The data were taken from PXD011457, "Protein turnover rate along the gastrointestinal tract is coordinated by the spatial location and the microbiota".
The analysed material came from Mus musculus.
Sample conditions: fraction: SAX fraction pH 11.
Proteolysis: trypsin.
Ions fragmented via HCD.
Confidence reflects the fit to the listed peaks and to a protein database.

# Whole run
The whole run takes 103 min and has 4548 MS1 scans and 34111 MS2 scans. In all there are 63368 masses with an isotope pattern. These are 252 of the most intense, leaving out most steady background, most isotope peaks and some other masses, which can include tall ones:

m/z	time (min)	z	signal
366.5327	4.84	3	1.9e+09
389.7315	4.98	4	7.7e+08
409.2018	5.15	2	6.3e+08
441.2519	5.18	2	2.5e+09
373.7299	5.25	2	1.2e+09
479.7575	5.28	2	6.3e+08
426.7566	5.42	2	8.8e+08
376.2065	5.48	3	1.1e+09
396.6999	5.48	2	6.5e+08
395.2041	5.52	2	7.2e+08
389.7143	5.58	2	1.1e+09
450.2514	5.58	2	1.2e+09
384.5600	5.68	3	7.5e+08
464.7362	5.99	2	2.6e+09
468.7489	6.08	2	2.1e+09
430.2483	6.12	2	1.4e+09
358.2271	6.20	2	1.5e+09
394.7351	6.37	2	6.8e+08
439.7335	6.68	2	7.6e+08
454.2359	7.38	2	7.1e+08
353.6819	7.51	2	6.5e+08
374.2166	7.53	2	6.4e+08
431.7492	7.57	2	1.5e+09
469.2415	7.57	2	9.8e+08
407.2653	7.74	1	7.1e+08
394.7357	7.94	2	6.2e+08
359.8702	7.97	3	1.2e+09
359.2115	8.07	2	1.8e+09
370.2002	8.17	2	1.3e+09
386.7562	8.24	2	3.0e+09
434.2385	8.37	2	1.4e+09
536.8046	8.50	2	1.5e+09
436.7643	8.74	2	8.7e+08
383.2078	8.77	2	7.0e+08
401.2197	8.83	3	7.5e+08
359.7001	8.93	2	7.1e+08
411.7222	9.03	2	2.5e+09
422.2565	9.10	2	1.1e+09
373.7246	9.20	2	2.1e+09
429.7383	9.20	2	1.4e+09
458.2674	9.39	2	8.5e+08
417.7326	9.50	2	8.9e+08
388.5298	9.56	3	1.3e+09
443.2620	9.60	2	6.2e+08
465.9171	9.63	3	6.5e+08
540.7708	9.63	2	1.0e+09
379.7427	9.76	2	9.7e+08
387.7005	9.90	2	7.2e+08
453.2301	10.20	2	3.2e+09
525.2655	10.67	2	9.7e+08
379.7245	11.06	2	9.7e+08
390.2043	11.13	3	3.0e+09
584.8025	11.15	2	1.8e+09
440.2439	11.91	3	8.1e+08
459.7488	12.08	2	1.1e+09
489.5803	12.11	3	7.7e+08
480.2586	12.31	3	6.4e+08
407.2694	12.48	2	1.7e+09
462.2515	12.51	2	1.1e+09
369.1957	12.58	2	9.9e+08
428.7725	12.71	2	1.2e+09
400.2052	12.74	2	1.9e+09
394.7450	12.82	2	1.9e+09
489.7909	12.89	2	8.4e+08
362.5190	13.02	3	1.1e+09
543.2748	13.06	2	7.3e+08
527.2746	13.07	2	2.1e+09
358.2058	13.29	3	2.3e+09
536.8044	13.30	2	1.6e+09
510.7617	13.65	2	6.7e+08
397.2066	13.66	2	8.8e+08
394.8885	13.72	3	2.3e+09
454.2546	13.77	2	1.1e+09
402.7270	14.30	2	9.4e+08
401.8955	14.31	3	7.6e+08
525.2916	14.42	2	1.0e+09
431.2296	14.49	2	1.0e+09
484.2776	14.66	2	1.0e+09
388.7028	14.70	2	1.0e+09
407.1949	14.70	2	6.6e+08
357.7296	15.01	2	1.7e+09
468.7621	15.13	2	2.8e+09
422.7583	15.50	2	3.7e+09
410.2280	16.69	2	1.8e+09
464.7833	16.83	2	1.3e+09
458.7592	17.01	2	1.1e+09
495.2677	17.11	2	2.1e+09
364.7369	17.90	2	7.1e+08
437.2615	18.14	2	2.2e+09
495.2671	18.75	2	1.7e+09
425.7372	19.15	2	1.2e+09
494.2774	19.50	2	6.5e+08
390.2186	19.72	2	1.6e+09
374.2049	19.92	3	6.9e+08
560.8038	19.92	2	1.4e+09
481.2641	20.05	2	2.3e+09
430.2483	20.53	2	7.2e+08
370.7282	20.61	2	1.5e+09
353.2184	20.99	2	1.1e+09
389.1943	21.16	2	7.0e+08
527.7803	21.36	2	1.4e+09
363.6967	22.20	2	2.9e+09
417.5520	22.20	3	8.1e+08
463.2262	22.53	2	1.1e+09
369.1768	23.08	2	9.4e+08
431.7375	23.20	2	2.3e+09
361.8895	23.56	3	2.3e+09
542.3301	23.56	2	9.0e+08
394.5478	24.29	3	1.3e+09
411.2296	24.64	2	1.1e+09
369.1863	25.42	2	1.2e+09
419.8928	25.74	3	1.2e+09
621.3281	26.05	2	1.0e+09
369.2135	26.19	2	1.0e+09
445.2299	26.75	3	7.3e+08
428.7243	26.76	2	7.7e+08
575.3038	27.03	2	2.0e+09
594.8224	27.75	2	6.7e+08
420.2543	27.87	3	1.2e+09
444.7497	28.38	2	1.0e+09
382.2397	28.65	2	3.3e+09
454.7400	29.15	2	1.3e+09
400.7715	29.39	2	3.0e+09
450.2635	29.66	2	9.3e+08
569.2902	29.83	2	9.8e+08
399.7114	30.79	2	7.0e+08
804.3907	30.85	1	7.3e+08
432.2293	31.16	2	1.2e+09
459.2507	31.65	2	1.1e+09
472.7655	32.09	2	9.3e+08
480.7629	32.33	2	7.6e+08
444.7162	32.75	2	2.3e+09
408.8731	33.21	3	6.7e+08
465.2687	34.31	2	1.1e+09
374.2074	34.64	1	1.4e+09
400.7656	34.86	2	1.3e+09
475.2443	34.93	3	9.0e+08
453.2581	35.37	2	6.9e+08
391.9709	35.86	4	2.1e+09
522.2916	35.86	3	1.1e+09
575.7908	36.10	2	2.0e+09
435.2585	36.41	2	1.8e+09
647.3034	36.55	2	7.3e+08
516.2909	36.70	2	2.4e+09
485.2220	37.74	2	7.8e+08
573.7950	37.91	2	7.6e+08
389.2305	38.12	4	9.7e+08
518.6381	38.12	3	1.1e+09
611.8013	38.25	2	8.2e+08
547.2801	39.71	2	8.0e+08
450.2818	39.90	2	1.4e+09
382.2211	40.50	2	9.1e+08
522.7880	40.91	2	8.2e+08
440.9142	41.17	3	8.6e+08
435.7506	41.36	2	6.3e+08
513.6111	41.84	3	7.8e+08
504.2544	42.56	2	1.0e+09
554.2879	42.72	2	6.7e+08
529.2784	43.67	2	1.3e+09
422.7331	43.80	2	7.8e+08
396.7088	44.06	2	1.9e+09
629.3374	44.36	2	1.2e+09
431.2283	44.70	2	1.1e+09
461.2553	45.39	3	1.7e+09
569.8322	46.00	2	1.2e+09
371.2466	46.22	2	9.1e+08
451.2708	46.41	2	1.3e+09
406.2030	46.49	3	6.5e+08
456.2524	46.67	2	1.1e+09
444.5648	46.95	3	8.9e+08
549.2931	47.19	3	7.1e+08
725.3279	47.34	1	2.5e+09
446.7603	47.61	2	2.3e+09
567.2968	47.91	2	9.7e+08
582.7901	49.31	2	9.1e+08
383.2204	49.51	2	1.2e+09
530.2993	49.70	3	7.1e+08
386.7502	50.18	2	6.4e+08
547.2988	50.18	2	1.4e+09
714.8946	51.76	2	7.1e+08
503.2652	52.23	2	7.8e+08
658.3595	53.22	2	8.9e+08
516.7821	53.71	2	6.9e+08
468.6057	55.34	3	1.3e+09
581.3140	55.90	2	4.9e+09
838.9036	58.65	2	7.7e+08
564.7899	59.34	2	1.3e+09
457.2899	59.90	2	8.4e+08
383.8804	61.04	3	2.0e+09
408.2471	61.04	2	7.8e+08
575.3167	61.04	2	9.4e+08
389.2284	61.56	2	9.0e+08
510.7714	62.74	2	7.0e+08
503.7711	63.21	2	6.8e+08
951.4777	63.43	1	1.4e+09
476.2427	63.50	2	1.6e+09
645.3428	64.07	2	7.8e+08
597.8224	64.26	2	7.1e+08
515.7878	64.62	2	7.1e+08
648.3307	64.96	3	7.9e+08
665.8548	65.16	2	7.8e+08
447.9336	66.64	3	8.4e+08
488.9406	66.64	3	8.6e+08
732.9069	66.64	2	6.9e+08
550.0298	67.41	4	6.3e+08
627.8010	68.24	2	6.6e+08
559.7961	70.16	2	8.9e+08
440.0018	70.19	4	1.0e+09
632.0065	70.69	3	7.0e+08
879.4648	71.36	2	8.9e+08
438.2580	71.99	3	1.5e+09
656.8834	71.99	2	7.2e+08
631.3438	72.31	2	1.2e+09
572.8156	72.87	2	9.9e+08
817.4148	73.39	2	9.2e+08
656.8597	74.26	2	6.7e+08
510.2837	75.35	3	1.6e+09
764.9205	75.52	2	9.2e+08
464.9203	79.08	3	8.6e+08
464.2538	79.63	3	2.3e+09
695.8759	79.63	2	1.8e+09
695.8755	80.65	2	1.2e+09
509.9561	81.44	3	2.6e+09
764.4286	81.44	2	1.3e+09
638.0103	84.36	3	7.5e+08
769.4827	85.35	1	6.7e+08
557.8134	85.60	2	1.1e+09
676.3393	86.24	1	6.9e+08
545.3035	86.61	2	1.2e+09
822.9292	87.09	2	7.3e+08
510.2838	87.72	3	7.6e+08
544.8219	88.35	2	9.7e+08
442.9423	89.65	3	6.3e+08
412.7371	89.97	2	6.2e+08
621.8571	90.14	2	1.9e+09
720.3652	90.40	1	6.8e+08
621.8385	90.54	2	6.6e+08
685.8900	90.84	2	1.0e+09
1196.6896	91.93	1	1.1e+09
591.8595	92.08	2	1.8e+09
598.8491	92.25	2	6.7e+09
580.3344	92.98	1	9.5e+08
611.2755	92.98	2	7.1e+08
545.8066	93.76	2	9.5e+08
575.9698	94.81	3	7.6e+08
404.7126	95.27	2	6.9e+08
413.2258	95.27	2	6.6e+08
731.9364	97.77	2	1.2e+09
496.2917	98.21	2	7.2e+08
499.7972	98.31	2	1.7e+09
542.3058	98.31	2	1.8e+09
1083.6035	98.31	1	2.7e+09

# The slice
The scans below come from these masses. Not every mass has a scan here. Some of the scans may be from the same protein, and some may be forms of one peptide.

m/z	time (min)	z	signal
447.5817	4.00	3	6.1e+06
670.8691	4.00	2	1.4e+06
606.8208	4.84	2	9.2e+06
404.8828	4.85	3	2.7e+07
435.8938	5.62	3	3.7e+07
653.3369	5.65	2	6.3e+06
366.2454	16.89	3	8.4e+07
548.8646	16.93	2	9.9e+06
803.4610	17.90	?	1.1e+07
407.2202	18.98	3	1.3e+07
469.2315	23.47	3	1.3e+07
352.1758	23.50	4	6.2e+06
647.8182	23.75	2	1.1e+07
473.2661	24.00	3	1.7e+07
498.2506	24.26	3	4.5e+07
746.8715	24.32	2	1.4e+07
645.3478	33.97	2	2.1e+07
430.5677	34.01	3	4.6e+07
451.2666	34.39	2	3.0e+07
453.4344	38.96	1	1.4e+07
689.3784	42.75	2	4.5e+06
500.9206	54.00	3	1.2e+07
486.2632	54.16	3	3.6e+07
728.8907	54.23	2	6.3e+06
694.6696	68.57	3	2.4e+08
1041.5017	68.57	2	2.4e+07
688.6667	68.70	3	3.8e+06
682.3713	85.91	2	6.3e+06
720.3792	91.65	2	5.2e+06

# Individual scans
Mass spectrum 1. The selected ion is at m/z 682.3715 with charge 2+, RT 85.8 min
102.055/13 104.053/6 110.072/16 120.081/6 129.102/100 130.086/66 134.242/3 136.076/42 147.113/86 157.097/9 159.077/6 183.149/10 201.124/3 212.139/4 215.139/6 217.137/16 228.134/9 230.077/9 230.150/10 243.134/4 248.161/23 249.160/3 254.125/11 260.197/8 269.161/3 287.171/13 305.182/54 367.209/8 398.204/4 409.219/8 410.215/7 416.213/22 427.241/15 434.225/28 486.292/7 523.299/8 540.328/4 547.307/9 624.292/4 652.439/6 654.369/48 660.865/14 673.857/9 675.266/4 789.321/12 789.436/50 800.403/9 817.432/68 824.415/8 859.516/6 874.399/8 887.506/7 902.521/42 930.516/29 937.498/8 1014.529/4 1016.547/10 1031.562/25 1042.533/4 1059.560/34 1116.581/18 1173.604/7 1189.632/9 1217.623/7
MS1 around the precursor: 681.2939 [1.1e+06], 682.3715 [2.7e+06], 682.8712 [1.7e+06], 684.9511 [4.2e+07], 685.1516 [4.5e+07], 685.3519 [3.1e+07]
Candidates, best first:
1. [Carbamyl]-LNRLNYIEGTK (confidence 90%)
From: Cytosolic non-specific dipeptidase (Cndp2, Q9D1A2)
Identified fragments: 102.055 (imm(E)) | 129.102 (a1) | 130.086 (y1-NH3) | 136.076 (imm(Y)) | 147.113 (y1) | 157.097 (b1) | 159.077 (internal GT) | 215.139 (internal IE-CO) | 228.134 (internal LN) | 230.150 (y2-H2O) | 243.134 (internal IE) | 248.161 (y2) | 287.171 (y3-H2O) | 305.182 (y3) | 409.219 (b6^2) | 410.215 (b3-NH3) | 416.213 (y4-H2O) | 427.241 (b3) | 434.225 (y4) | 523.299 (b4-NH3) | 540.328 (b4) | 547.307 (y5) | 654.369 (b5) | 673.857 (prec-NH3^2) | 789.436 (a6) | 800.403 (b6-NH3) | 817.432 (b6) | 824.415 (y7) | 902.521 (a7) | 930.516 (b7) | 937.498 (y8) | 1031.562 (a8) | 1042.533 (b8-NH3) | 1059.560 (b8) | 1116.581 (b9) | 1189.632 (y10-H2O) | 1217.623 (b10)

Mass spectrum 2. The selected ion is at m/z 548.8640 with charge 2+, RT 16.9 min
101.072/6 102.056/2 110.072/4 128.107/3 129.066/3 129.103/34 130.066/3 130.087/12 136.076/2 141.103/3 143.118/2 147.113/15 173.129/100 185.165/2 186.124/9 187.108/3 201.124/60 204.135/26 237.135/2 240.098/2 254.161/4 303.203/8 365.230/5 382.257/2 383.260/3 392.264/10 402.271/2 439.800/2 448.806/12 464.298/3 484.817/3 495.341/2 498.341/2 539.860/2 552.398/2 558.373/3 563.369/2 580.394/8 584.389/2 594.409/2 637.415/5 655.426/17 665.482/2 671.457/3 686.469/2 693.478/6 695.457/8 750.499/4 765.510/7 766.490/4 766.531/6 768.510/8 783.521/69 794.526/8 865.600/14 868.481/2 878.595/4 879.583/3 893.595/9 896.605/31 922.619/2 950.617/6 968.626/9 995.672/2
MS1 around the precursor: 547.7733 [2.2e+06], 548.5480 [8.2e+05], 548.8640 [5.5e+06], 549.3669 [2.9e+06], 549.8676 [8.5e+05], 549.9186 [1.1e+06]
Candidates, best first:
1. TVIPRKVVGK (confidence 99%)
From: Cytosolic non-specific dipeptidase (Cndp2, Q9D1A2)
Identified fragments: 129.103 (y1-H2O) | 130.087 (y1-NH3) | 147.113 (y1) | 173.129 (a2) | 186.124 (y2-H2O) | 187.108 (y2-NH3) | 201.124 (b2) | 204.135 (y2) | 254.161 (internal PR) | 303.203 (y3) | 382.257 (internal PRK) | 392.264 (y7^2) | 402.271 (y4) | 448.806 (y8^2) | 495.341 (internal IPRK) | 498.341 (y9^2) | 539.860 (prec-H2O^2) | 580.394 (internal PRKVV) | 637.415 (internal PRKVVG) | 686.469 (y6) | 695.457 (b6) | 766.490 (y7-NH3) | 766.531 (a7) | 783.521 (y7) | 794.526 (b7) | 865.600 (a8) | 879.583 (y8-NH3) | 893.595 (b8) | 896.605 (y8) | 922.619 (a9) | 950.617 (b9) | 995.672 (y9)

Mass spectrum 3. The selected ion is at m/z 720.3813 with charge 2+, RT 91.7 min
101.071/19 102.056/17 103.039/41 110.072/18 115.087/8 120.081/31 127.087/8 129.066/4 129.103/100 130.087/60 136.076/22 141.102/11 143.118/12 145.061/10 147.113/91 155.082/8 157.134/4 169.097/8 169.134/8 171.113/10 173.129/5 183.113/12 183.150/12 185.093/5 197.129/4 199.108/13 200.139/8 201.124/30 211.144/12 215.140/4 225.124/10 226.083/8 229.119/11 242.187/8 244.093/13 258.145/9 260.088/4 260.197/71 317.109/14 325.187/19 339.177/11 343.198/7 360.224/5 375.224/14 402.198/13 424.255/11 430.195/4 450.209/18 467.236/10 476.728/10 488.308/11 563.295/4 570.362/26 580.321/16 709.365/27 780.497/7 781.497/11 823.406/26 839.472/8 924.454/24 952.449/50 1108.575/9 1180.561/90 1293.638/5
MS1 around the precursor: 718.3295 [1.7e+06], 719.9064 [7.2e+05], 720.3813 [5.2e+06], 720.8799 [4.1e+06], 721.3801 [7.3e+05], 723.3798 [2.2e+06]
Candidates, best first:
1. [Gln->pyro-Glu]-QARQLENELDLK (confidence 99%)
From: Golgi SNAP receptor complex member 1 (Gosr1, O88630)
Identified fragments: 101.071 (imm(Q)) | 102.056 (imm(E)) | 129.103 (y1-H2O) | 130.087 (y1-NH3) | 147.113 (y1) | 155.082 (a2) | 201.124 (internal LD-CO) | 226.083 (internal EN-H2O) | 229.119 (internal LD) | 242.187 (y2-H2O) | 244.093 (internal EN) | 260.197 (y2) | 339.177 (b3) | 375.224 (y3) | 450.209 (b4-NH3) | 467.236 (b4) | 476.728 (b8^2) | 488.308 (y4) | 563.295 (b5-NH3) | 580.321 (b5) | 709.365 (b6) | 823.406 (b7) | 924.454 (a8) | 952.449 (b8) | 1180.561 (b10) | 1293.638 (b11)

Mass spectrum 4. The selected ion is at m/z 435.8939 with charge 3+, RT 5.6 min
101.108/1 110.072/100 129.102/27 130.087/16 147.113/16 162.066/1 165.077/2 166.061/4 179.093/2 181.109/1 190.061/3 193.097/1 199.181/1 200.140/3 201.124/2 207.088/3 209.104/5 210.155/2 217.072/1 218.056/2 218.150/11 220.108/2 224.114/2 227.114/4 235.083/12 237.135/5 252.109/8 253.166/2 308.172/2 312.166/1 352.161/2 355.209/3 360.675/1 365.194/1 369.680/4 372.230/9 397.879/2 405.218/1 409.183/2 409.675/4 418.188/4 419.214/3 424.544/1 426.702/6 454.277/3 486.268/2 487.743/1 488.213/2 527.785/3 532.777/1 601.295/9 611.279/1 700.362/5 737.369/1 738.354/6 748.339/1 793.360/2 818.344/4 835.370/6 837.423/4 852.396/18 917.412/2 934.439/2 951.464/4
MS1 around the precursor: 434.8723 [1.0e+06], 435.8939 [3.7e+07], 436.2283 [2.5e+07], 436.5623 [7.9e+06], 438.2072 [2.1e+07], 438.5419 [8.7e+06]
Candidates, best first:
1. NHIRTDDVHAK (confidence 99%)
From: ATP-dependent RNA helicase DDX1 (Ddx1, Q91VR5)
Identified fragments: 101.108 (imm(K)) | 110.072 (imm(H)) | 129.102 (y1-H2O) | 130.087 (y1-NH3) | 147.113 (y1) | 181.109 (internal HA-CO) | 200.140 (y2-H2O) | 201.124 (y2-NH3) | 209.104 (internal HA) | 218.150 (y2) | 224.114 (a2) | 235.083 (b2-NH3) | 237.135 (internal VH) | 252.109 (b2) | 308.172 (internal VHA) | 352.161 (internal DVH) | 355.209 (y3) | 360.675 (b6-NH3^2) | 365.194 (b3) | 397.879 (y10^3) | 418.188 (b7-NH3^2) | 426.702 (b7^2) | 454.277 (y4) | 486.268 (internal IRTD) | 488.213 (internal RTDD) | 527.785 (y9^2) | 737.369 (b6) | 835.370 (b7-NH3) | 852.396 (b7) | 934.439 (b8-NH3) | 951.464 (b8)

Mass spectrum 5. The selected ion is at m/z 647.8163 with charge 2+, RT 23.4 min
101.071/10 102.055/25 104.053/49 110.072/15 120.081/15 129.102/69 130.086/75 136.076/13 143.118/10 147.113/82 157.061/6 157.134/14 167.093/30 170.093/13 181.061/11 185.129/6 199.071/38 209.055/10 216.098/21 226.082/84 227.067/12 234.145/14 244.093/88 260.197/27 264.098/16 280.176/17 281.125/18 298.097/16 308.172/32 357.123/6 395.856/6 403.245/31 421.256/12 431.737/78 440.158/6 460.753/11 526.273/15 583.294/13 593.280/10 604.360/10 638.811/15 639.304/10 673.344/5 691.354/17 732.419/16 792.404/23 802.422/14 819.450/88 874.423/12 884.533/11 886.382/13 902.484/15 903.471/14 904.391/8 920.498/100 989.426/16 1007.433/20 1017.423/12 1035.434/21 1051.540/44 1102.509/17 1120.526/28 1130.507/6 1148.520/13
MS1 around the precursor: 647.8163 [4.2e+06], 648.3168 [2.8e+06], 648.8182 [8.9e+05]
Candidates, best first:
1. ENMTSQRGMLK (confidence 99%)
From: Golgi SNAP receptor complex member 1 (Gosr1, O88630)
Identified fragments: 101.071 (imm(Q)) | 102.055 (a1) | 104.053 (imm(M)) | 129.102 (y1-H2O) | 130.086 (y1-NH3) | 147.113 (y1) | 216.098 (a2) | 226.082 (b2-H2O) | 227.067 (b2-NH3) | 244.093 (b2) | 260.197 (y2) | 357.123 (b3-H2O) | 460.753 (y8^2) | 526.273 (y9^2) | 583.294 (y10^2) | 604.360 (y5) | 638.811 (prec-H2O^2) | 639.304 (prec-NH3^2) | 732.419 (y6) | 802.422 (y7-NH3) | 819.450 (y7) | 886.382 (b8-H2O) | 902.484 (y8-H2O) | 903.471 (y8-NH3) | 904.391 (b8) | 920.498 (y8) | 1017.423 (b9-H2O) | 1035.434 (b9) | 1051.540 (y9) | 1120.526 (a10) | 1130.507 (b10-H2O) | 1148.520 (b10)

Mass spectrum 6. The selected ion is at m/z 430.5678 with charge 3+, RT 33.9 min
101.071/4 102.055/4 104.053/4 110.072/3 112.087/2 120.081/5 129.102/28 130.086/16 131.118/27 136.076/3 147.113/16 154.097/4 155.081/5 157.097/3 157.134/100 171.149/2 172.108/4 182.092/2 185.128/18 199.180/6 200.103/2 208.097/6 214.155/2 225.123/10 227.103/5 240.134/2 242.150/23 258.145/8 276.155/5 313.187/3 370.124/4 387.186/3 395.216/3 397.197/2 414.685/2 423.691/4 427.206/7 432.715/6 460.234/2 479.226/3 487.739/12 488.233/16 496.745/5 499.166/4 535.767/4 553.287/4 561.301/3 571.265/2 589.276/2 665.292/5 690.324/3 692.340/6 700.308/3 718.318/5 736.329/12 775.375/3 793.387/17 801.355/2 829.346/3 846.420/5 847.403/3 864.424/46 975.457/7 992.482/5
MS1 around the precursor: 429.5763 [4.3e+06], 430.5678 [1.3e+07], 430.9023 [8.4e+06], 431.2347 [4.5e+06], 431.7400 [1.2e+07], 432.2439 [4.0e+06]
Candidates, best first:
1. AILQATMREEK (confidence 99%)
From: Aminoacyl tRNA synthase complex-interacting multifunctional protein 1 (Aimp1, P31230)
Identified fragments: 101.071 (imm(Q)) | 102.055 (imm(E)) | 104.053 (imm(M)) | 112.087 (imm(R-NH3)) | 129.102 (y1-H2O) | 130.086 (y1-NH3) | 147.113 (y1) | 157.134 (a2) | 172.108 (internal QA-CO) | 185.128 (b2) | 200.103 (internal QA) | 214.155 (internal LQ-CO) | 242.150 (internal LQ) | 258.145 (y2-H2O) | 276.155 (y2) | 313.187 (internal LQA) | 387.186 (y3-H2O) | 397.197 (y6^2) | 432.715 (y7^2) | 460.234 (internal ATMR) | 487.739 (y8-H2O^2) | 488.233 (y8-NH3^2) | 496.745 (y8^2) | 553.287 (y9^2) | 561.301 (y4) | 692.340 (y5) | 775.375 (y6-H2O) | 793.387 (y6) | 846.420 (y7-H2O) | 847.403 (y7-NH3) | 864.424 (y7) | 975.457 (y8-NH3) | 992.482 (y8)

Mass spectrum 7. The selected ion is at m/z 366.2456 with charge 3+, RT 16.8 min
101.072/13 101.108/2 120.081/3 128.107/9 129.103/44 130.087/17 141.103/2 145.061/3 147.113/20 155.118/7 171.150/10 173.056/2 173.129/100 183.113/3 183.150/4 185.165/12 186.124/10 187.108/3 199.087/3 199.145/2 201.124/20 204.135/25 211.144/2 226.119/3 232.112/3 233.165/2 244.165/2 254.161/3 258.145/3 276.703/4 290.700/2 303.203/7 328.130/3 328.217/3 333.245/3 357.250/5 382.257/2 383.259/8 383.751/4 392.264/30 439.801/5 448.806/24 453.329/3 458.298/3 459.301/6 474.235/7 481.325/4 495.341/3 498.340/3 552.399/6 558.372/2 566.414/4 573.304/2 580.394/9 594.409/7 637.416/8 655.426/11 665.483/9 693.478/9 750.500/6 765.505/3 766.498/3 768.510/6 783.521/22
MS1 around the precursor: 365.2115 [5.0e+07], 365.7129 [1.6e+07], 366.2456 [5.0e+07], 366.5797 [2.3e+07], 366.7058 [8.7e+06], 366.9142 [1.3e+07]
Same neutral mass as scan 2, in a different charge state and at about the same time. Recurring here: that scan's b2, y1, y2, y3, y7, y7^2, y8^2 and y9^2.
Candidates, best first:
1. TVIPRKVVGK (confidence 99%)
From: Cytosolic non-specific dipeptidase (Cndp2, Q9D1A2)
Identified fragments: 101.108 (imm(K)) | 129.103 (y1-H2O) | 130.087 (y1-NH3) | 147.113 (y1) | 171.150 (internal VV-CO) | 173.129 (a2) | 183.113 (b2-H2O) | 183.150 (internal IP-CO) | 186.124 (y2-H2O) | 187.108 (y2-NH3) | 199.145 (internal VV) | 201.124 (b2) | 204.135 (y2) | 211.144 (internal IP) | 254.161 (internal PR) | 303.203 (y3) | 382.257 (internal PRK) | 383.751 (y7-NH3^2) | 392.264 (y7^2) | 448.806 (y8^2) | 481.325 (internal PRKV) | 495.341 (internal IPRK) | 498.340 (y9^2) | 580.394 (internal PRKVV) | 637.416 (internal PRKVVG) | 766.498 (y7-NH3) | 783.521 (y7)

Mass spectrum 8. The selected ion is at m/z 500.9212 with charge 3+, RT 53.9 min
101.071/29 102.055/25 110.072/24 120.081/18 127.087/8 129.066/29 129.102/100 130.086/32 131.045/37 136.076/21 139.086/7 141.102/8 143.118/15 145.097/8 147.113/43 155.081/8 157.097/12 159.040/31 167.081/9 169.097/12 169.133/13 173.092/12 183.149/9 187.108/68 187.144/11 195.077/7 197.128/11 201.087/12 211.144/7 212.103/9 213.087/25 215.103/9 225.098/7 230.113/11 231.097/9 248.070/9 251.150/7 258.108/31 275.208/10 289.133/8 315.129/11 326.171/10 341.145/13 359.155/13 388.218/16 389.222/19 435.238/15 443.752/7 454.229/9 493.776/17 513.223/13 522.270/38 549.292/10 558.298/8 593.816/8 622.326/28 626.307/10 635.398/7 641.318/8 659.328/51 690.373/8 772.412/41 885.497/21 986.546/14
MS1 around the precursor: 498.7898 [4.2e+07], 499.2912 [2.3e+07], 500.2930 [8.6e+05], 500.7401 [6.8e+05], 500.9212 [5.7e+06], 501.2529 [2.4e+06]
Candidates, best first:
1. [Carbamyl]-DVGAETLLHSC[Carbamidomethyl]KK (confidence 85%)
From: Cytosolic non-specific dipeptidase (Cndp2, Q9D1A2)
Identified fragments: 101.071 (internal GA-CO) | 102.055 (imm(E)) | 110.072 (imm(H)) | 129.066 (internal GA) | 129.102 (y1-H2O) | 130.086 (y1-NH3) | 131.045 (a1) | 147.113 (y1) | 157.097 (internal VG) | 159.040 (b1) | 173.092 (internal AE-CO) | 201.087 (internal AE) | 213.087 (internal ET-H2O) | 225.098 (internal HS) | 230.113 (a2) | 231.097 (internal ET) | 248.070 (internal SC[Carbamidomethyl]) | 251.150 (internal LH) | 258.108 (b2) | 275.208 (y2) | 289.133 (internal C[Carbamidomethyl]K) | 315.129 (b3) | 359.155 (internal GAET) | 435.238 (y3) | 493.776 (y8^2) | 513.223 (internal HSC[Carbamidomethyl]K) | 522.270 (y4) | 549.292 (y9-H2O^2) | 558.298 (y9^2) | 593.816 (y10^2) | 622.326 (y11^2) | 641.318 (y5-H2O) | 659.328 (y5) | 772.412 (y6) | 885.497 (y7) | 986.546 (y8)

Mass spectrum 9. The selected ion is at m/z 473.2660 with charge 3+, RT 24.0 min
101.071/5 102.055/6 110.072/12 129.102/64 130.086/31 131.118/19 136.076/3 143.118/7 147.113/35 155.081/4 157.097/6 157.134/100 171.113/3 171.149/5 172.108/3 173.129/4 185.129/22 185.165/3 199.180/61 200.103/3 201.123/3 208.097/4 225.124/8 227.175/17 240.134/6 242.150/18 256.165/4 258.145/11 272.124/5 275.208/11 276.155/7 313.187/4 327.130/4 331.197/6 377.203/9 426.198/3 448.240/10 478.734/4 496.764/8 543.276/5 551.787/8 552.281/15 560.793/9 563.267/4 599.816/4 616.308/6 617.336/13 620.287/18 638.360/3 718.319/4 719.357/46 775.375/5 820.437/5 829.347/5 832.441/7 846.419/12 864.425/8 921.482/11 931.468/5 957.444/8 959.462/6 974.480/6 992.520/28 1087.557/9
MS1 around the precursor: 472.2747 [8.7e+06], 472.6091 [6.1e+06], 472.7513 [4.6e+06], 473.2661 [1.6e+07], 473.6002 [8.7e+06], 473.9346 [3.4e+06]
Compared with scan 6, the neutral mass is about 128.09 Da heavier. The peaks in common include scan 6's b2 and y1. Moved by the same mass, divided by the ion's charge: that scan's y5 to 820.437 (y6 here), y6 to 921.482 (y7 here), y7 to 992.520 (y8 here), y7^2 to 496.764 (y8^2 here), y8^2 to 560.793 (y9^2 here).
Candidates, best first:
1. AILQATMREEKK (confidence 99%)
From: Aminoacyl tRNA synthase complex-interacting multifunctional protein 1 (Aimp1, P31230)
Identified fragments: 101.071 (imm(Q)) | 102.055 (imm(E)) | 129.102 (y1-H2O) | 130.086 (y1-NH3) | 147.113 (y1) | 157.134 (a2) | 185.129 (b2) | 258.145 (y4-H2O^2) | 275.208 (y2) | 313.187 (internal LQA) | 496.764 (y8^2) | 551.787 (y9-H2O^2) | 552.281 (y9-NH3^2) | 560.793 (y9^2) | 617.336 (y10^2) | 820.437 (y6) | 921.482 (y7) | 992.520 (y8)

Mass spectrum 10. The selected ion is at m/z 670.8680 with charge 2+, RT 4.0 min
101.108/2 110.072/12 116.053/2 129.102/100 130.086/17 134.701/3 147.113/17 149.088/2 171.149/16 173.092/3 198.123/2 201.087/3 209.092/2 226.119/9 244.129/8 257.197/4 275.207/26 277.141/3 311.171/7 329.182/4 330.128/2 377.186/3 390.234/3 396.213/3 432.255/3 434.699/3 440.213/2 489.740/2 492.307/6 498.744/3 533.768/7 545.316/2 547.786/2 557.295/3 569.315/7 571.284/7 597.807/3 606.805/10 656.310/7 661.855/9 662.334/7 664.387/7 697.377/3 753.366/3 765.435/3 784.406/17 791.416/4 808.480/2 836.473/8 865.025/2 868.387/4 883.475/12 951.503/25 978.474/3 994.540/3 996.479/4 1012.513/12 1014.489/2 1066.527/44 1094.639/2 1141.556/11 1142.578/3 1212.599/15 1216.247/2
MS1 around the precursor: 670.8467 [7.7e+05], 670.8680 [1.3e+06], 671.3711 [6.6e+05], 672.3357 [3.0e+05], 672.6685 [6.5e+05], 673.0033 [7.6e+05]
Candidates, best first:
1. VVHRTATADDKK (confidence 99%)
From: Transcription factor BTF3 (Btf3, Q64152) (or a close relative)
Identified fragments: 101.108 (imm(K)) | 110.072 (imm(H)) | 129.102 (y1-H2O) | 130.086 (y1-NH3) | 147.113 (y1) | 171.149 (a2) | 226.119 (internal ATA-H2O) | 244.129 (internal ATA) | 257.197 (y2-H2O) | 275.207 (y2) | 390.234 (y3) | 492.307 (b4) | 533.768 (b10^2) | 661.855 (prec-H2O^2) | 664.387 (b6) | 765.435 (b7) | 808.480 (a8) | 836.473 (b8) | 951.503 (b9) | 1066.527 (b10)
Likely interfering peptide: KAEEVSQHREK [z=2] - 329.182 (b3) | 432.255 (y3) | 557.295 (b5) | 569.315 (y4) | 697.377 (y5) | 784.406 (y6) | 883.475 (y7) | 1012.513 (y8) | 1141.556 (y9) | 1212.599 (y10)

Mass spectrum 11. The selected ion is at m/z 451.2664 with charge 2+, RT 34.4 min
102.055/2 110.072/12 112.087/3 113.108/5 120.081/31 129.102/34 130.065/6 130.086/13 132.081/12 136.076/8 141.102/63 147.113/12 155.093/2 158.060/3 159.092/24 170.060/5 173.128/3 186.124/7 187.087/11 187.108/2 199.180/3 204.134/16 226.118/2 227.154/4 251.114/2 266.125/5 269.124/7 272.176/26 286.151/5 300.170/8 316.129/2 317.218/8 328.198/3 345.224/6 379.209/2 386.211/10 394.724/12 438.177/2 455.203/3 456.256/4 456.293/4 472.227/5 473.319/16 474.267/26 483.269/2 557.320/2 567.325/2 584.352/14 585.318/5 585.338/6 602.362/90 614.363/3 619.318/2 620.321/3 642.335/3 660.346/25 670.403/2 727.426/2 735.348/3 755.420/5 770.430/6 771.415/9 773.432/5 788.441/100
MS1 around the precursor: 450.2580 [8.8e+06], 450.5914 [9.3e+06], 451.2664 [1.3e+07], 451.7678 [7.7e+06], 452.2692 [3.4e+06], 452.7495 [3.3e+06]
Candidates, best first:
1. LWERLGK (confidence 99%)
From: ATP-dependent RNA helicase DDX1 (Ddx1, Q91VR5)
Identified fragments: 102.055 (imm(E)) | 112.087 (imm(R-NH3)) | 129.102 (y1-H2O) | 130.086 (y1-NH3) | 147.113 (y1) | 159.092 (imm(W)) | 186.124 (y2-H2O) | 187.108 (y2-NH3) | 204.134 (y2) | 272.176 (a2) | 286.151 (internal ER) | 300.170 (b2) | 316.129 (internal WE) | 317.218 (y3) | 386.211 (y6-NH3^2) | 394.724 (y6^2) | 456.256 (internal ERLG) | 456.293 (y4-NH3) | 472.227 (internal WER) | 473.319 (y4) | 557.320 (a4) | 584.352 (y5-H2O) | 585.318 (b4) | 585.338 (y5-NH3) | 602.362 (y5) | 727.426 (a6) | 755.420 (b6) | 770.430 (y6-H2O) | 771.415 (y6-NH3) | 788.441 (y6)

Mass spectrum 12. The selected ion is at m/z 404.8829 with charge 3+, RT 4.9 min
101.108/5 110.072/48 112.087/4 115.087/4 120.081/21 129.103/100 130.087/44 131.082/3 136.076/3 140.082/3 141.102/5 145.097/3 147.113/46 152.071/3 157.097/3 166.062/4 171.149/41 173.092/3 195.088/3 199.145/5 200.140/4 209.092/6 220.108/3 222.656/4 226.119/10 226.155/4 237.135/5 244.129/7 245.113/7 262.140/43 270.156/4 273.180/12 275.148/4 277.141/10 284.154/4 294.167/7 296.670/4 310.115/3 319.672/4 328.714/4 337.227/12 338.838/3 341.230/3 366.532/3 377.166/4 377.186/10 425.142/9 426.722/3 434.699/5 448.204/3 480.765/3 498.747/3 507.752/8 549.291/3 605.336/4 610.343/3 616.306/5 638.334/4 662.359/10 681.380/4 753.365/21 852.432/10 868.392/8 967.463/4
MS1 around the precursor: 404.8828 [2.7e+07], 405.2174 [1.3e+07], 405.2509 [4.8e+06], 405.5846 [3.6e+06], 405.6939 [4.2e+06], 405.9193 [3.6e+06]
Candidates, best first:
1. VVHRTATADDK (confidence 99%)
From: Transcription factor BTF3 (Btf3, Q64152) (or a close relative)
Identified fragments: 101.108 (imm(K)) | 110.072 (imm(H)) | 112.087 (imm(R-NH3)) | 129.103 (y1-H2O) | 130.087 (y1-NH3) | 145.097 (internal TA-CO) | 147.113 (y1) | 171.149 (a2) | 173.092 (internal TA) | 199.145 (b2) | 237.135 (internal VH) | 244.129 (y2-H2O) | 245.113 (y2-NH3) | 262.140 (y2) | 294.167 (internal HR) | 338.838 (y9^3) | 377.166 (y3) | 448.204 (y4) | 498.747 (y9-H2O^2) | 507.752 (y9^2)

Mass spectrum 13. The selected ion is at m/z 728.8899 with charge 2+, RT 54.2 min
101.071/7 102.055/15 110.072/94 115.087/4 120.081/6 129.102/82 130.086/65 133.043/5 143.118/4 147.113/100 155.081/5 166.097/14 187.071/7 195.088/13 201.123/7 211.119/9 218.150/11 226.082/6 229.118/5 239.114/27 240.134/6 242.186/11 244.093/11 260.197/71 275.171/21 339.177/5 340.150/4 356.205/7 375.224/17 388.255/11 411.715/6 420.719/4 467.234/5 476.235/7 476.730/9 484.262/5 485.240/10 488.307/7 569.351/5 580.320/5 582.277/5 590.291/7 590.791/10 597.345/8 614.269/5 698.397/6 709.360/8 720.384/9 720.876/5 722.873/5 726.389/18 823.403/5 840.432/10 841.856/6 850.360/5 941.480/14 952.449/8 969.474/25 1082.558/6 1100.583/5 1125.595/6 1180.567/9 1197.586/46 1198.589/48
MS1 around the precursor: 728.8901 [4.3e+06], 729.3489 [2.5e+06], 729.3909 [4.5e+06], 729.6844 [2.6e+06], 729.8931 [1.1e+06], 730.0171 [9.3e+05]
Compared with scan 3, this peptide measures about 17.02 Da heavier. The peaks in common include that scan's y1, y2, y3 and y4. Shifted by that mass: that scan's b3 to 356.205, b4 to 484.262, b5 to 597.345, b6 to 726.389, b7 to 840.432.
Candidates, best first:
1. QARQLENELDLK (confidence 99%)
From: Golgi SNAP receptor complex member 1 (Gosr1, O88630)
Identified fragments: 101.071 (a1) | 102.055 (imm(E)) | 129.102 (y1-H2O) | 130.086 (y1-NH3) | 147.113 (y1) | 201.123 (internal LD-CO) | 226.082 (internal EN-H2O) | 229.118 (internal LD) | 242.186 (y2-H2O) | 244.093 (internal EN) | 260.197 (y2) | 339.177 (b3-NH3) | 356.205 (b3) | 375.224 (y3) | 411.715 (b7-H2O^2) | 420.719 (b7^2) | 467.234 (b4-NH3) | 476.235 (b8-H2O^2) | 476.730 (b8-NH3^2) | 484.262 (b4) | 485.240 (b8^2) | 488.307 (y4) | 569.351 (a5) | 580.320 (b5-NH3) | 590.291 (b10-H2O^2) | 597.345 (b5) | 698.397 (a6) | 709.360 (b6-NH3) | 720.384 (prec-NH3^2) | 726.389 (b6) | 823.403 (b7-NH3) | 840.432 (b7) | 941.480 (a8) | 952.449 (b8-NH3) | 969.474 (b8) | 1082.558 (b9) | 1180.567 (b10-NH3) | 1197.586 (b10) | 1198.589 (b10+i)

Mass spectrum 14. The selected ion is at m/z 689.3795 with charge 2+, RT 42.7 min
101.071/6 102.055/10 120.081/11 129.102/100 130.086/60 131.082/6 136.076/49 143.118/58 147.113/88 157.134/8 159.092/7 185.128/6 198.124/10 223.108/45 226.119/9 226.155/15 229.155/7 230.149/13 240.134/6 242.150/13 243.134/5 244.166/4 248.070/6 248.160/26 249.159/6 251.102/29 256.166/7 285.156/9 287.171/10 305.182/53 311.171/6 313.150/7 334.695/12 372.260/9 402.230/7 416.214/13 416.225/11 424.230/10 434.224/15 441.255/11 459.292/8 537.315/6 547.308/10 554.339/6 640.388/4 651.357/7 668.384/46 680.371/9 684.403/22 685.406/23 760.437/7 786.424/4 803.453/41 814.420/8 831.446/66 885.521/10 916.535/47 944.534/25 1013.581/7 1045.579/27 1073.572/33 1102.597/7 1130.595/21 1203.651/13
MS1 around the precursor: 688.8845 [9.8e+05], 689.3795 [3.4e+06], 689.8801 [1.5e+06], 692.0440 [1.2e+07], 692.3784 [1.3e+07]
Against scan 1, this peptide measures about 14.02 Da heavier. Recurring here: that scan's y1, y2, y3, y4 and y5. Moved by the same mass, divided by the ion's charge: scan 1's b3 to 441.255, b4 to 554.339, b5 to 668.384, b6 to 831.446, b6^2 to 416.225.
Candidates, best first:
1. [Carbamidomethyl]-LNRLNYIEGTK (confidence 75%)
From: Cytosolic non-specific dipeptidase (Cndp2, Q9D1A2), if the peptide is right
Identified fragments: 102.055 (imm(E)) | 129.102 (y1-H2O) | 130.086 (y1-NH3) | 136.076 (imm(Y)) | 143.118 (a1) | 147.113 (y1) | 230.149 (y2-H2O) | 243.134 (internal IE) | 248.160 (y2) | 285.156 (b2) | 287.171 (y3-H2O) | 305.182 (y3) | 334.695 (b5^2) | 416.214 (y4-H2O) | 416.225 (b6^2) | 424.230 (b3-NH3) | 434.224 (y4) | 441.255 (b3) | 537.315 (b4-NH3) | 547.308 (y5) | 554.339 (b4) | 640.388 (a5) | 651.357 (b5-NH3) | 668.384 (b5) | 680.371 (prec-H2O^2) | 803.453 (a6) | 814.420 (b6-NH3) | 831.446 (b6) | 916.535 (a7) | 944.534 (b7) | 1045.579 (a8) | 1073.572 (b8) | 1102.597 (a9) | 1130.595 (b9)

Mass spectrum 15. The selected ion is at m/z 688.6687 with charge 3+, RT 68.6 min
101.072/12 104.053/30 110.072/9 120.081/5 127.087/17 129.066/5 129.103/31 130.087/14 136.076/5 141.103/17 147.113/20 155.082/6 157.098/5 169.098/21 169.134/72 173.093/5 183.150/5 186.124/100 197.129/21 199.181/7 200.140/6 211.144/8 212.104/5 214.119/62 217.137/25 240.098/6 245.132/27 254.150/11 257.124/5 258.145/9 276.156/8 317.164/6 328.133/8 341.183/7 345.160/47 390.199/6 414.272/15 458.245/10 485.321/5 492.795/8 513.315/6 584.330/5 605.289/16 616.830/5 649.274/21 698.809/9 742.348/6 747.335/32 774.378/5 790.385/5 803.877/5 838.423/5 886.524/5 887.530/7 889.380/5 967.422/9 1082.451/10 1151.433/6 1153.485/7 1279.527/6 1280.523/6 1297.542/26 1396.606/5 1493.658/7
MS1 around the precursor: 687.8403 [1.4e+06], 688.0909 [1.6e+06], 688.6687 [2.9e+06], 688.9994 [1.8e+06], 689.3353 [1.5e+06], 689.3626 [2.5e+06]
Candidates, best first:
1. NVMLLPVGSADD[Dehydrated]GAHSQNEK (confidence 75%)
2. NVMLLPVGSAD[Dehydrated]DGAHSQNEK (confidence 10%)
From: Cytosolic non-specific dipeptidase (Cndp2, Q9D1A2)
Identified fragments, taking the likeliest candidate: 101.072 (imm(Q)) | 104.053 (imm(M)) | 110.072 (imm(H)) | 129.066 (internal GA) | 129.103 (y1-H2O) | 130.087 (y1-NH3) | 147.113 (y1) | 157.098 (internal VG) | 169.134 (internal PV-CO) | 183.150 (internal LP-CO) | 186.124 (a2) | 197.129 (internal PV) | 211.144 (internal LP) | 214.119 (b2) | 217.137 (internal ML-CO) | 245.132 (internal ML) | 254.150 (internal PVG) | 258.145 (y2-H2O) | 276.156 (y2) | 317.164 (a3) | 328.133 (b3-NH3) | 341.183 (internal PVGS) | 345.160 (b3) | 390.199 (y3) | 458.245 (b4) | 605.289 (y5) | 649.274 (y13^2) | 698.809 (y14^2) | 742.348 (y6) | 747.335 (y15^2) | 803.877 (y16^2) | 967.422 (y9) | 1082.451 (y10) | 1153.485 (y11) | 1279.527 (y13-H2O) | 1280.523 (y13-NH3) | 1297.542 (y13) | 1396.606 (y14) | 1493.658 (y15)

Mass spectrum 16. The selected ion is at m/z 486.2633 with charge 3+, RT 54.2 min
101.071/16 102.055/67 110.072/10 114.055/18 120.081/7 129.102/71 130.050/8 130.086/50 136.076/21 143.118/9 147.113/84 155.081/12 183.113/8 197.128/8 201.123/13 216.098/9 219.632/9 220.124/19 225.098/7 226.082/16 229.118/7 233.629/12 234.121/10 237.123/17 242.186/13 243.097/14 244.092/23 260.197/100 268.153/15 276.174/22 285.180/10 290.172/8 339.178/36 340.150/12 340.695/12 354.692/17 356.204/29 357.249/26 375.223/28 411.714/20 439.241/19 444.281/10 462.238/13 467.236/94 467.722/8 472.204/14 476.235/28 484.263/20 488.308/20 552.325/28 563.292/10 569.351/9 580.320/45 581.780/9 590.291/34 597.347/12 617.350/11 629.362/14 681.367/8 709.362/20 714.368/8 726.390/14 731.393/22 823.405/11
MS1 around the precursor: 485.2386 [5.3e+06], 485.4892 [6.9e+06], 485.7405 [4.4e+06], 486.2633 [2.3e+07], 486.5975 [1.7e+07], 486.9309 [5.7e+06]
The same neutral mass as scan 13, in a different charge state and at about the same time. Shared peaks include scan 13's b3, b4, b5, b6, y1, y2, y3 and y4.
Candidates, best first:
1. QARQLENELDLK (confidence 99%)
From: Golgi SNAP receptor complex member 1 (Gosr1, O88630)
Identified fragments: 101.071 (a1) | 102.055 (imm(E)) | 129.102 (y1-H2O) | 130.086 (y1-NH3) | 147.113 (y1) | 201.123 (internal LD-CO) | 216.098 (internal EN-CO) | 226.082 (internal EN-H2O) | 229.118 (internal LD) | 233.629 (b4-H2O^2) | 234.121 (b4-NH3^2) | 242.186 (y2-H2O) | 244.092 (internal EN) | 260.197 (y2) | 290.172 (b5-H2O^2) | 339.178 (b3-NH3) | 354.692 (b6-H2O^2) | 356.204 (b3) | 375.223 (y3) | 411.714 (b7-H2O^2) | 467.236 (b4-NH3) | 472.204 (internal NELD) | 476.235 (b8-H2O^2) | 484.263 (b4) | 488.308 (y4) | 569.351 (a5) | 580.320 (b5-NH3) | 590.291 (b10-H2O^2) | 597.347 (b5) | 617.350 (y5) | 709.362 (b6-NH3) | 714.368 (y6-NH3) | 726.390 (b6) | 731.393 (y6) | 823.405 (b7-NH3)

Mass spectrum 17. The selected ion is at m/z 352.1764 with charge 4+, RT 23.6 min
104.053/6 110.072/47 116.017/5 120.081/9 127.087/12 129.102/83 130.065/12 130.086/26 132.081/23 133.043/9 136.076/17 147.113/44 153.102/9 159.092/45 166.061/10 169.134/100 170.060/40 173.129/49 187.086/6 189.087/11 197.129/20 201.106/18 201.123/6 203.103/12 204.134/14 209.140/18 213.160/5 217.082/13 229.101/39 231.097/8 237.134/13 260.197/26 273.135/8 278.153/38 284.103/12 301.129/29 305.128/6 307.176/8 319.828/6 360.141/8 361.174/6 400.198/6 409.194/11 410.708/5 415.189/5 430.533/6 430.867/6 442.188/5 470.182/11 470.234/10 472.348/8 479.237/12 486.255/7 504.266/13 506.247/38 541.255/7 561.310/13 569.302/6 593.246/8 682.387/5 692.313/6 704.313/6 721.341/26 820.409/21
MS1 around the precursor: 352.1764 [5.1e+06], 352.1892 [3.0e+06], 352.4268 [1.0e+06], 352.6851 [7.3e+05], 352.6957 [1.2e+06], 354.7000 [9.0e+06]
Candidates, best first:
1. VWYHVC[Carbamidomethyl]SNRGK (confidence 98%)
From: ATP-dependent RNA helicase DDX1 (Ddx1, Q91VR5)
Identified fragments: 110.072 (imm(H)) | 129.102 (y1-H2O) | 130.086 (y1-NH3) | 133.043 (imm(C(cam))) | 136.076 (imm(Y)) | 147.113 (y1) | 159.092 (imm(W)) | 204.134 (y2) | 319.828 (y8^3) | 361.174 (y6^2) | 400.198 (internal YHV) | 410.708 (y7^2) | 470.234 (y8-H2O^2) | 479.237 (y8^2) | 561.310 (y5) | 704.313 (y6-NH3) | 721.341 (y6) | 820.409 (y7)

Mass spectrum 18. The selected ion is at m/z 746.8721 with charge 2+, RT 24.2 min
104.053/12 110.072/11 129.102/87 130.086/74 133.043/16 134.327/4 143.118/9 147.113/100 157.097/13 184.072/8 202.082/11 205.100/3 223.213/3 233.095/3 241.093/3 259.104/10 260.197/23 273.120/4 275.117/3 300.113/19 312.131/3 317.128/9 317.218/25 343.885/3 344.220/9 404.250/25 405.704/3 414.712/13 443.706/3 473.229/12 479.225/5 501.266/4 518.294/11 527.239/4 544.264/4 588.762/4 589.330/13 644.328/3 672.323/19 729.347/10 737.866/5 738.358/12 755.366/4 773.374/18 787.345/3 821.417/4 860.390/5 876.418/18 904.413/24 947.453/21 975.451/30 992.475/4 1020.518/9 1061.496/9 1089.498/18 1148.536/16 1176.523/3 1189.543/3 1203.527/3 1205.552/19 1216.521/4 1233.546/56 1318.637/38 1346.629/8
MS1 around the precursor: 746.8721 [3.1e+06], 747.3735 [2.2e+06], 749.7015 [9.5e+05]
Candidates, best first:
1. GVC[Carbamidomethyl]RAQTMANSGIK (confidence 99%)
From: Aminoacyl tRNA synthase complex-interacting multifunctional protein 1 (Aimp1, P31230)
Identified fragments: 104.053 (imm(M)) | 129.102 (a2) | 130.086 (y1-NH3) | 133.043 (imm(C(cam))) | 147.113 (y1) | 157.097 (b2) | 184.072 (internal NS-H2O) | 202.082 (internal NS) | 205.100 (internal TM-CO) | 233.095 (internal TM) | 241.093 (internal NSG-H2O) | 259.104 (internal NSG) | 260.197 (y2) | 273.120 (internal ANS) | 317.128 (b3) | 317.218 (y3) | 404.250 (y4) | 443.706 (b8-H2O^2) | 473.229 (b4) | 479.225 (b9-H2O^2) | 501.266 (y5-NH3) | 518.294 (y5) | 527.239 (b5-NH3) | 544.264 (b5) | 588.762 (b11^2) | 589.330 (y6) | 644.328 (a6) | 672.323 (b6) | 737.866 (prec-H2O^2) | 738.358 (prec-NH3^2) | 755.366 (b7-H2O) | 773.374 (b7) | 821.417 (y8) | 876.418 (a8) | 904.413 (b8) | 947.453 (a9) | 975.451 (b9) | 1020.518 (y10) | 1061.496 (a10) | 1089.498 (b10) | 1148.536 (a11) | 1176.523 (b11) | 1205.552 (a12) | 1216.521 (b12-NH3) | 1233.546 (b12) | 1318.637 (y12-H2O) | 1346.629 (b13)

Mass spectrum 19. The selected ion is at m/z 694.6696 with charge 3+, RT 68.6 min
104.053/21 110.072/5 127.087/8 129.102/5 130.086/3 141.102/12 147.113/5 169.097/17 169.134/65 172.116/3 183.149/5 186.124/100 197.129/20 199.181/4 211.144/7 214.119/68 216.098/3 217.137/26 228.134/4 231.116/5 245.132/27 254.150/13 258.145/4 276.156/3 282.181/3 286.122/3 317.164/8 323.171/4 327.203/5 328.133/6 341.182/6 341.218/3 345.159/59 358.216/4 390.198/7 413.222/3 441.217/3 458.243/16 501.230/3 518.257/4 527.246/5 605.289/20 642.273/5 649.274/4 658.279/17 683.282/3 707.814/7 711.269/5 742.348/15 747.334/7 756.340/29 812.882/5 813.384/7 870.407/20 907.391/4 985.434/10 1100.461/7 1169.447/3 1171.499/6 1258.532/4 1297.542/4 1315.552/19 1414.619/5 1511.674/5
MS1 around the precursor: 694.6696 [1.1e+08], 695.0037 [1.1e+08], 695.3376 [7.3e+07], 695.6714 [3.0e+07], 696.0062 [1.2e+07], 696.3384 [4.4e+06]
Candidates, best first:
1. NVMLLPVGSADDGAHSQNEK (confidence 99%)
From: Cytosolic non-specific dipeptidase (Cndp2, Q9D1A2)
Identified fragments: 104.053 (imm(M)) | 110.072 (imm(H)) | 129.102 (y1-H2O) | 130.086 (y1-NH3) | 147.113 (y1) | 169.134 (internal PV-CO) | 183.149 (internal LP-CO) | 186.124 (a2) | 197.129 (internal PV) | 211.144 (internal LP) | 214.119 (b2) | 216.098 (internal SQ) | 217.137 (internal ML-CO) | 231.116 (internal VM) | 245.132 (internal ML) | 254.150 (internal PVG) | 258.145 (y2-H2O) | 276.156 (y2) | 317.164 (a3) | 328.133 (b3-NH3) | 341.182 (internal PVGS) | 345.159 (b3) | 358.216 (internal MLL) | 390.198 (y3) | 441.217 (b4-NH3) | 458.243 (b4) | 501.230 (y4-NH3) | 518.257 (y4) | 527.246 (internal PVGSAD) | 605.289 (y5) | 649.274 (y13-H2O^2) | 658.279 (y13^2) | 707.814 (y14^2) | 742.348 (y6) | 747.334 (y15-H2O^2) | 756.340 (y15^2) | 812.882 (y16^2) | 813.384 (y7) | 870.407 (y8) | 985.434 (y9) | 1100.461 (y10) | 1171.499 (y11) | 1258.532 (y12) | 1297.542 (y13-H2O) | 1315.552 (y13) | 1414.619 (y14) | 1511.674 (y15)

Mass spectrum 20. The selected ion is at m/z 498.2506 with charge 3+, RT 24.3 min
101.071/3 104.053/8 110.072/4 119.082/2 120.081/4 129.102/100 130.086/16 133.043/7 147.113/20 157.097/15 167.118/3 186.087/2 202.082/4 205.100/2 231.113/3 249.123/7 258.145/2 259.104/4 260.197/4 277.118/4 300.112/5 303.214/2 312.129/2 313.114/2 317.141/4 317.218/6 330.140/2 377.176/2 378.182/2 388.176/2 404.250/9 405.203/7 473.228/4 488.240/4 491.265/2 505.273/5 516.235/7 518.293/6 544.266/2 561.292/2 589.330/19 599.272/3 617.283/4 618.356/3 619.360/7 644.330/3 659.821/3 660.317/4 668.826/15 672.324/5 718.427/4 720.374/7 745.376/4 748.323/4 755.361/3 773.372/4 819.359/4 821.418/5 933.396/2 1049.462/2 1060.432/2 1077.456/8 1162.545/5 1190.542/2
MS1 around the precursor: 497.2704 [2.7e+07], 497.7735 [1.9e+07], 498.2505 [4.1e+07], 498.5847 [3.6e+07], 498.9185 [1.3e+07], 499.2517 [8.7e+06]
The same neutral mass as scan 18, in a different charge state and at about the same time. Recurring here: that scan's b7, y1, y2, y3, y4, y5, y6 and y8.
Candidates, best first:
1. GVC[Carbamidomethyl]RAQTMANSGIK (confidence 99%)
From: Aminoacyl tRNA synthase complex-interacting multifunctional protein 1 (Aimp1, P31230)
Identified fragments: 101.071 (imm(Q)) | 104.053 (imm(M)) | 129.102 (a2) | 130.086 (y1-NH3) | 133.043 (imm(C(cam))) | 147.113 (y1) | 157.097 (b2) | 186.087 (internal AN) | 202.082 (internal NS) | 258.145 (internal SGI) | 259.104 (internal NSG) | 260.197 (y2) | 317.141 (internal C[Carbamidomethyl]R) | 317.218 (y3) | 330.140 (internal ANSG) | 378.182 (b7-H2O^2) | 388.176 (internal C[Carbamidomethyl]RA) | 404.250 (y4) | 473.228 (b4) | 516.235 (internal C[Carbamidomethyl]RAQ) | 518.293 (y5) | 544.266 (b5) | 589.330 (y6) | 617.283 (b12^2) | 644.330 (a6) | 659.821 (y12-H2O^2) | 660.317 (y12-NH3^2) | 668.826 (y12^2) | 672.324 (b6) | 720.374 (y7) | 745.376 (a7) | 755.361 (b7-H2O) | 773.372 (b7) | 821.418 (y8)

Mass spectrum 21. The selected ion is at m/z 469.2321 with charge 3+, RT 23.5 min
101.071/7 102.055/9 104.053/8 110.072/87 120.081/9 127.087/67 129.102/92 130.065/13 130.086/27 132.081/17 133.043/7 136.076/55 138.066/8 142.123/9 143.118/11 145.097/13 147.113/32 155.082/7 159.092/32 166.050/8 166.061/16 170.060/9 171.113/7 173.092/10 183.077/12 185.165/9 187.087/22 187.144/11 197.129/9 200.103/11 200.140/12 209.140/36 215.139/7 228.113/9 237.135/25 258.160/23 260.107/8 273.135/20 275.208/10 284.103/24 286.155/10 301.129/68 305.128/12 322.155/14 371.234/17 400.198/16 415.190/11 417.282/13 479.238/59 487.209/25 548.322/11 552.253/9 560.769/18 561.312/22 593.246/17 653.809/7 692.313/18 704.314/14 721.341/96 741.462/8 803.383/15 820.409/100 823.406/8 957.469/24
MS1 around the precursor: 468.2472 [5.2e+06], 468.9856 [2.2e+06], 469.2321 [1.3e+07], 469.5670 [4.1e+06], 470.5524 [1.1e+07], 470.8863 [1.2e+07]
The same neutral mass as scan 17, at another charge and at about the same time. Shared peaks include scan 17's y1, y5, y6, y7 and y8^2.
Candidates, best first:
1. VWYHVC[Carbamidomethyl]SNRGK (confidence 99%)
From: ATP-dependent RNA helicase DDX1 (Ddx1, Q91VR5)
Identified fragments: 110.072 (imm(H)) | 129.102 (y1-H2O) | 130.086 (y1-NH3) | 133.043 (imm(C(cam))) | 136.076 (imm(Y)) | 147.113 (y1) | 159.092 (imm(W)) | 209.140 (internal HV-CO) | 237.135 (internal HV) | 258.160 (a2) | 260.107 (internal VC[Carbamidomethyl]) | 273.135 (internal YH-CO) | 286.155 (b2) | 301.129 (internal YH) | 400.198 (internal YHV) | 479.238 (y8^2) | 487.209 (internal WYH) | 552.253 (y9-NH3^2) | 560.769 (y9^2) | 561.312 (y5) | 653.809 (y10^2) | 704.314 (y6-NH3) | 721.341 (y6) | 803.383 (y7-NH3) | 820.409 (y7) | 957.469 (y8)

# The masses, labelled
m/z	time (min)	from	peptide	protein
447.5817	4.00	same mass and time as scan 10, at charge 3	VVHRTATADDKK	Btf3 (or a close relative)
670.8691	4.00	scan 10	VVHRTATADDKK	Btf3 (or a close relative)
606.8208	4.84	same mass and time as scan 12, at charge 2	VVHRTATADDK	Btf3 (or a close relative)
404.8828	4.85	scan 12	VVHRTATADDK	Btf3 (or a close relative)
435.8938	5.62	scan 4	NHIRTDDVHAK	Ddx1
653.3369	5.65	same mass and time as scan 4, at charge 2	NHIRTDDVHAK	Ddx1
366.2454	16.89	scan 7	TVIPRKVVGK	Cndp2
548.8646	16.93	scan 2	TVIPRKVVGK	Cndp2
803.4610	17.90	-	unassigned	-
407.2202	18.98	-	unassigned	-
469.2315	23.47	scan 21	VWYHVC[Carbamidomethyl]SNRGK	Ddx1
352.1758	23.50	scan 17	VWYHVC[Carbamidomethyl]SNRGK	Ddx1
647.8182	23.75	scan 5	ENMTSQRGMLK	Gosr1
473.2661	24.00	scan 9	AILQATMREEKK	Aimp1
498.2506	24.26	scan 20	GVC[Carbamidomethyl]RAQTMANSGIK	Aimp1
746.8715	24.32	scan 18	GVC[Carbamidomethyl]RAQTMANSGIK	Aimp1
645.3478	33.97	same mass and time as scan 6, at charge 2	AILQATMREEK	Aimp1
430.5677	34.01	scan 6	AILQATMREEK	Aimp1
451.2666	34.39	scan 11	LWERLGK	Ddx1
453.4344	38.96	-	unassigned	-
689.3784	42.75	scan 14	[Carbamidomethyl]-LNRLNYIEGTK (uncertain)	Cndp2, if the peptide is right
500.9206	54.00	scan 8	[Carbamyl]-DVGAETLLHSC[Carbamidomethyl]KK	Cndp2
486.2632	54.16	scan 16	QARQLENELDLK	Gosr1
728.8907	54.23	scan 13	QARQLENELDLK	Gosr1
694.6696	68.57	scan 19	NVMLLPVGSADDGAHSQNEK	Cndp2
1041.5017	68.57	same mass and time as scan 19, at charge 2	NVMLLPVGSADDGAHSQNEK	Cndp2
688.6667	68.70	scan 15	NVMLLPVGSADD[Dehydrated]GAHSQNEK (site uncertain)	Cndp2
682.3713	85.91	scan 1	[Carbamyl]-LNRLNYIEGTK	Cndp2
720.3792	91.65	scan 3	[Gln->pyro-Glu]-QARQLENELDLK	Gosr1

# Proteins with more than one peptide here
- Scans 1, 2, 7, 8, 15 and 19: 4 peptides of Cytosolic non-specific dipeptidase (Cndp2, Q9D1A2). These scans cover residues 290-302, 330-339 and 431-461 of its 475 residues. Scan 14 may belong here too.
- Scans 3, 5, 13 and 16: 2 peptides of Golgi SNAP receptor complex member 1 (Gosr1, O88630). These scans cover residues 15-26 and 189-199 of its 250 residues.
- Scans 4, 11, 17 and 21: 3 peptides of ATP-dependent RNA helicase DDX1 (Ddx1, Q91VR5). These scans cover residues 455-472 and 626-636 of its 740 residues.
- Scans 6, 9, 18 and 20: 3 peptides of Aminoacyl tRNA synthase complex-interacting multifunctional protein 1 (Aimp1, P31230). These scans cover residues 36-47 and 297-310 of its 310 residues.
- Scans 10 and 12: 2 peptides of Transcription factor BTF3 (Btf3, Q64152). These scans cover residues 74-85 of its 204 residues. Each could also come from a close relative.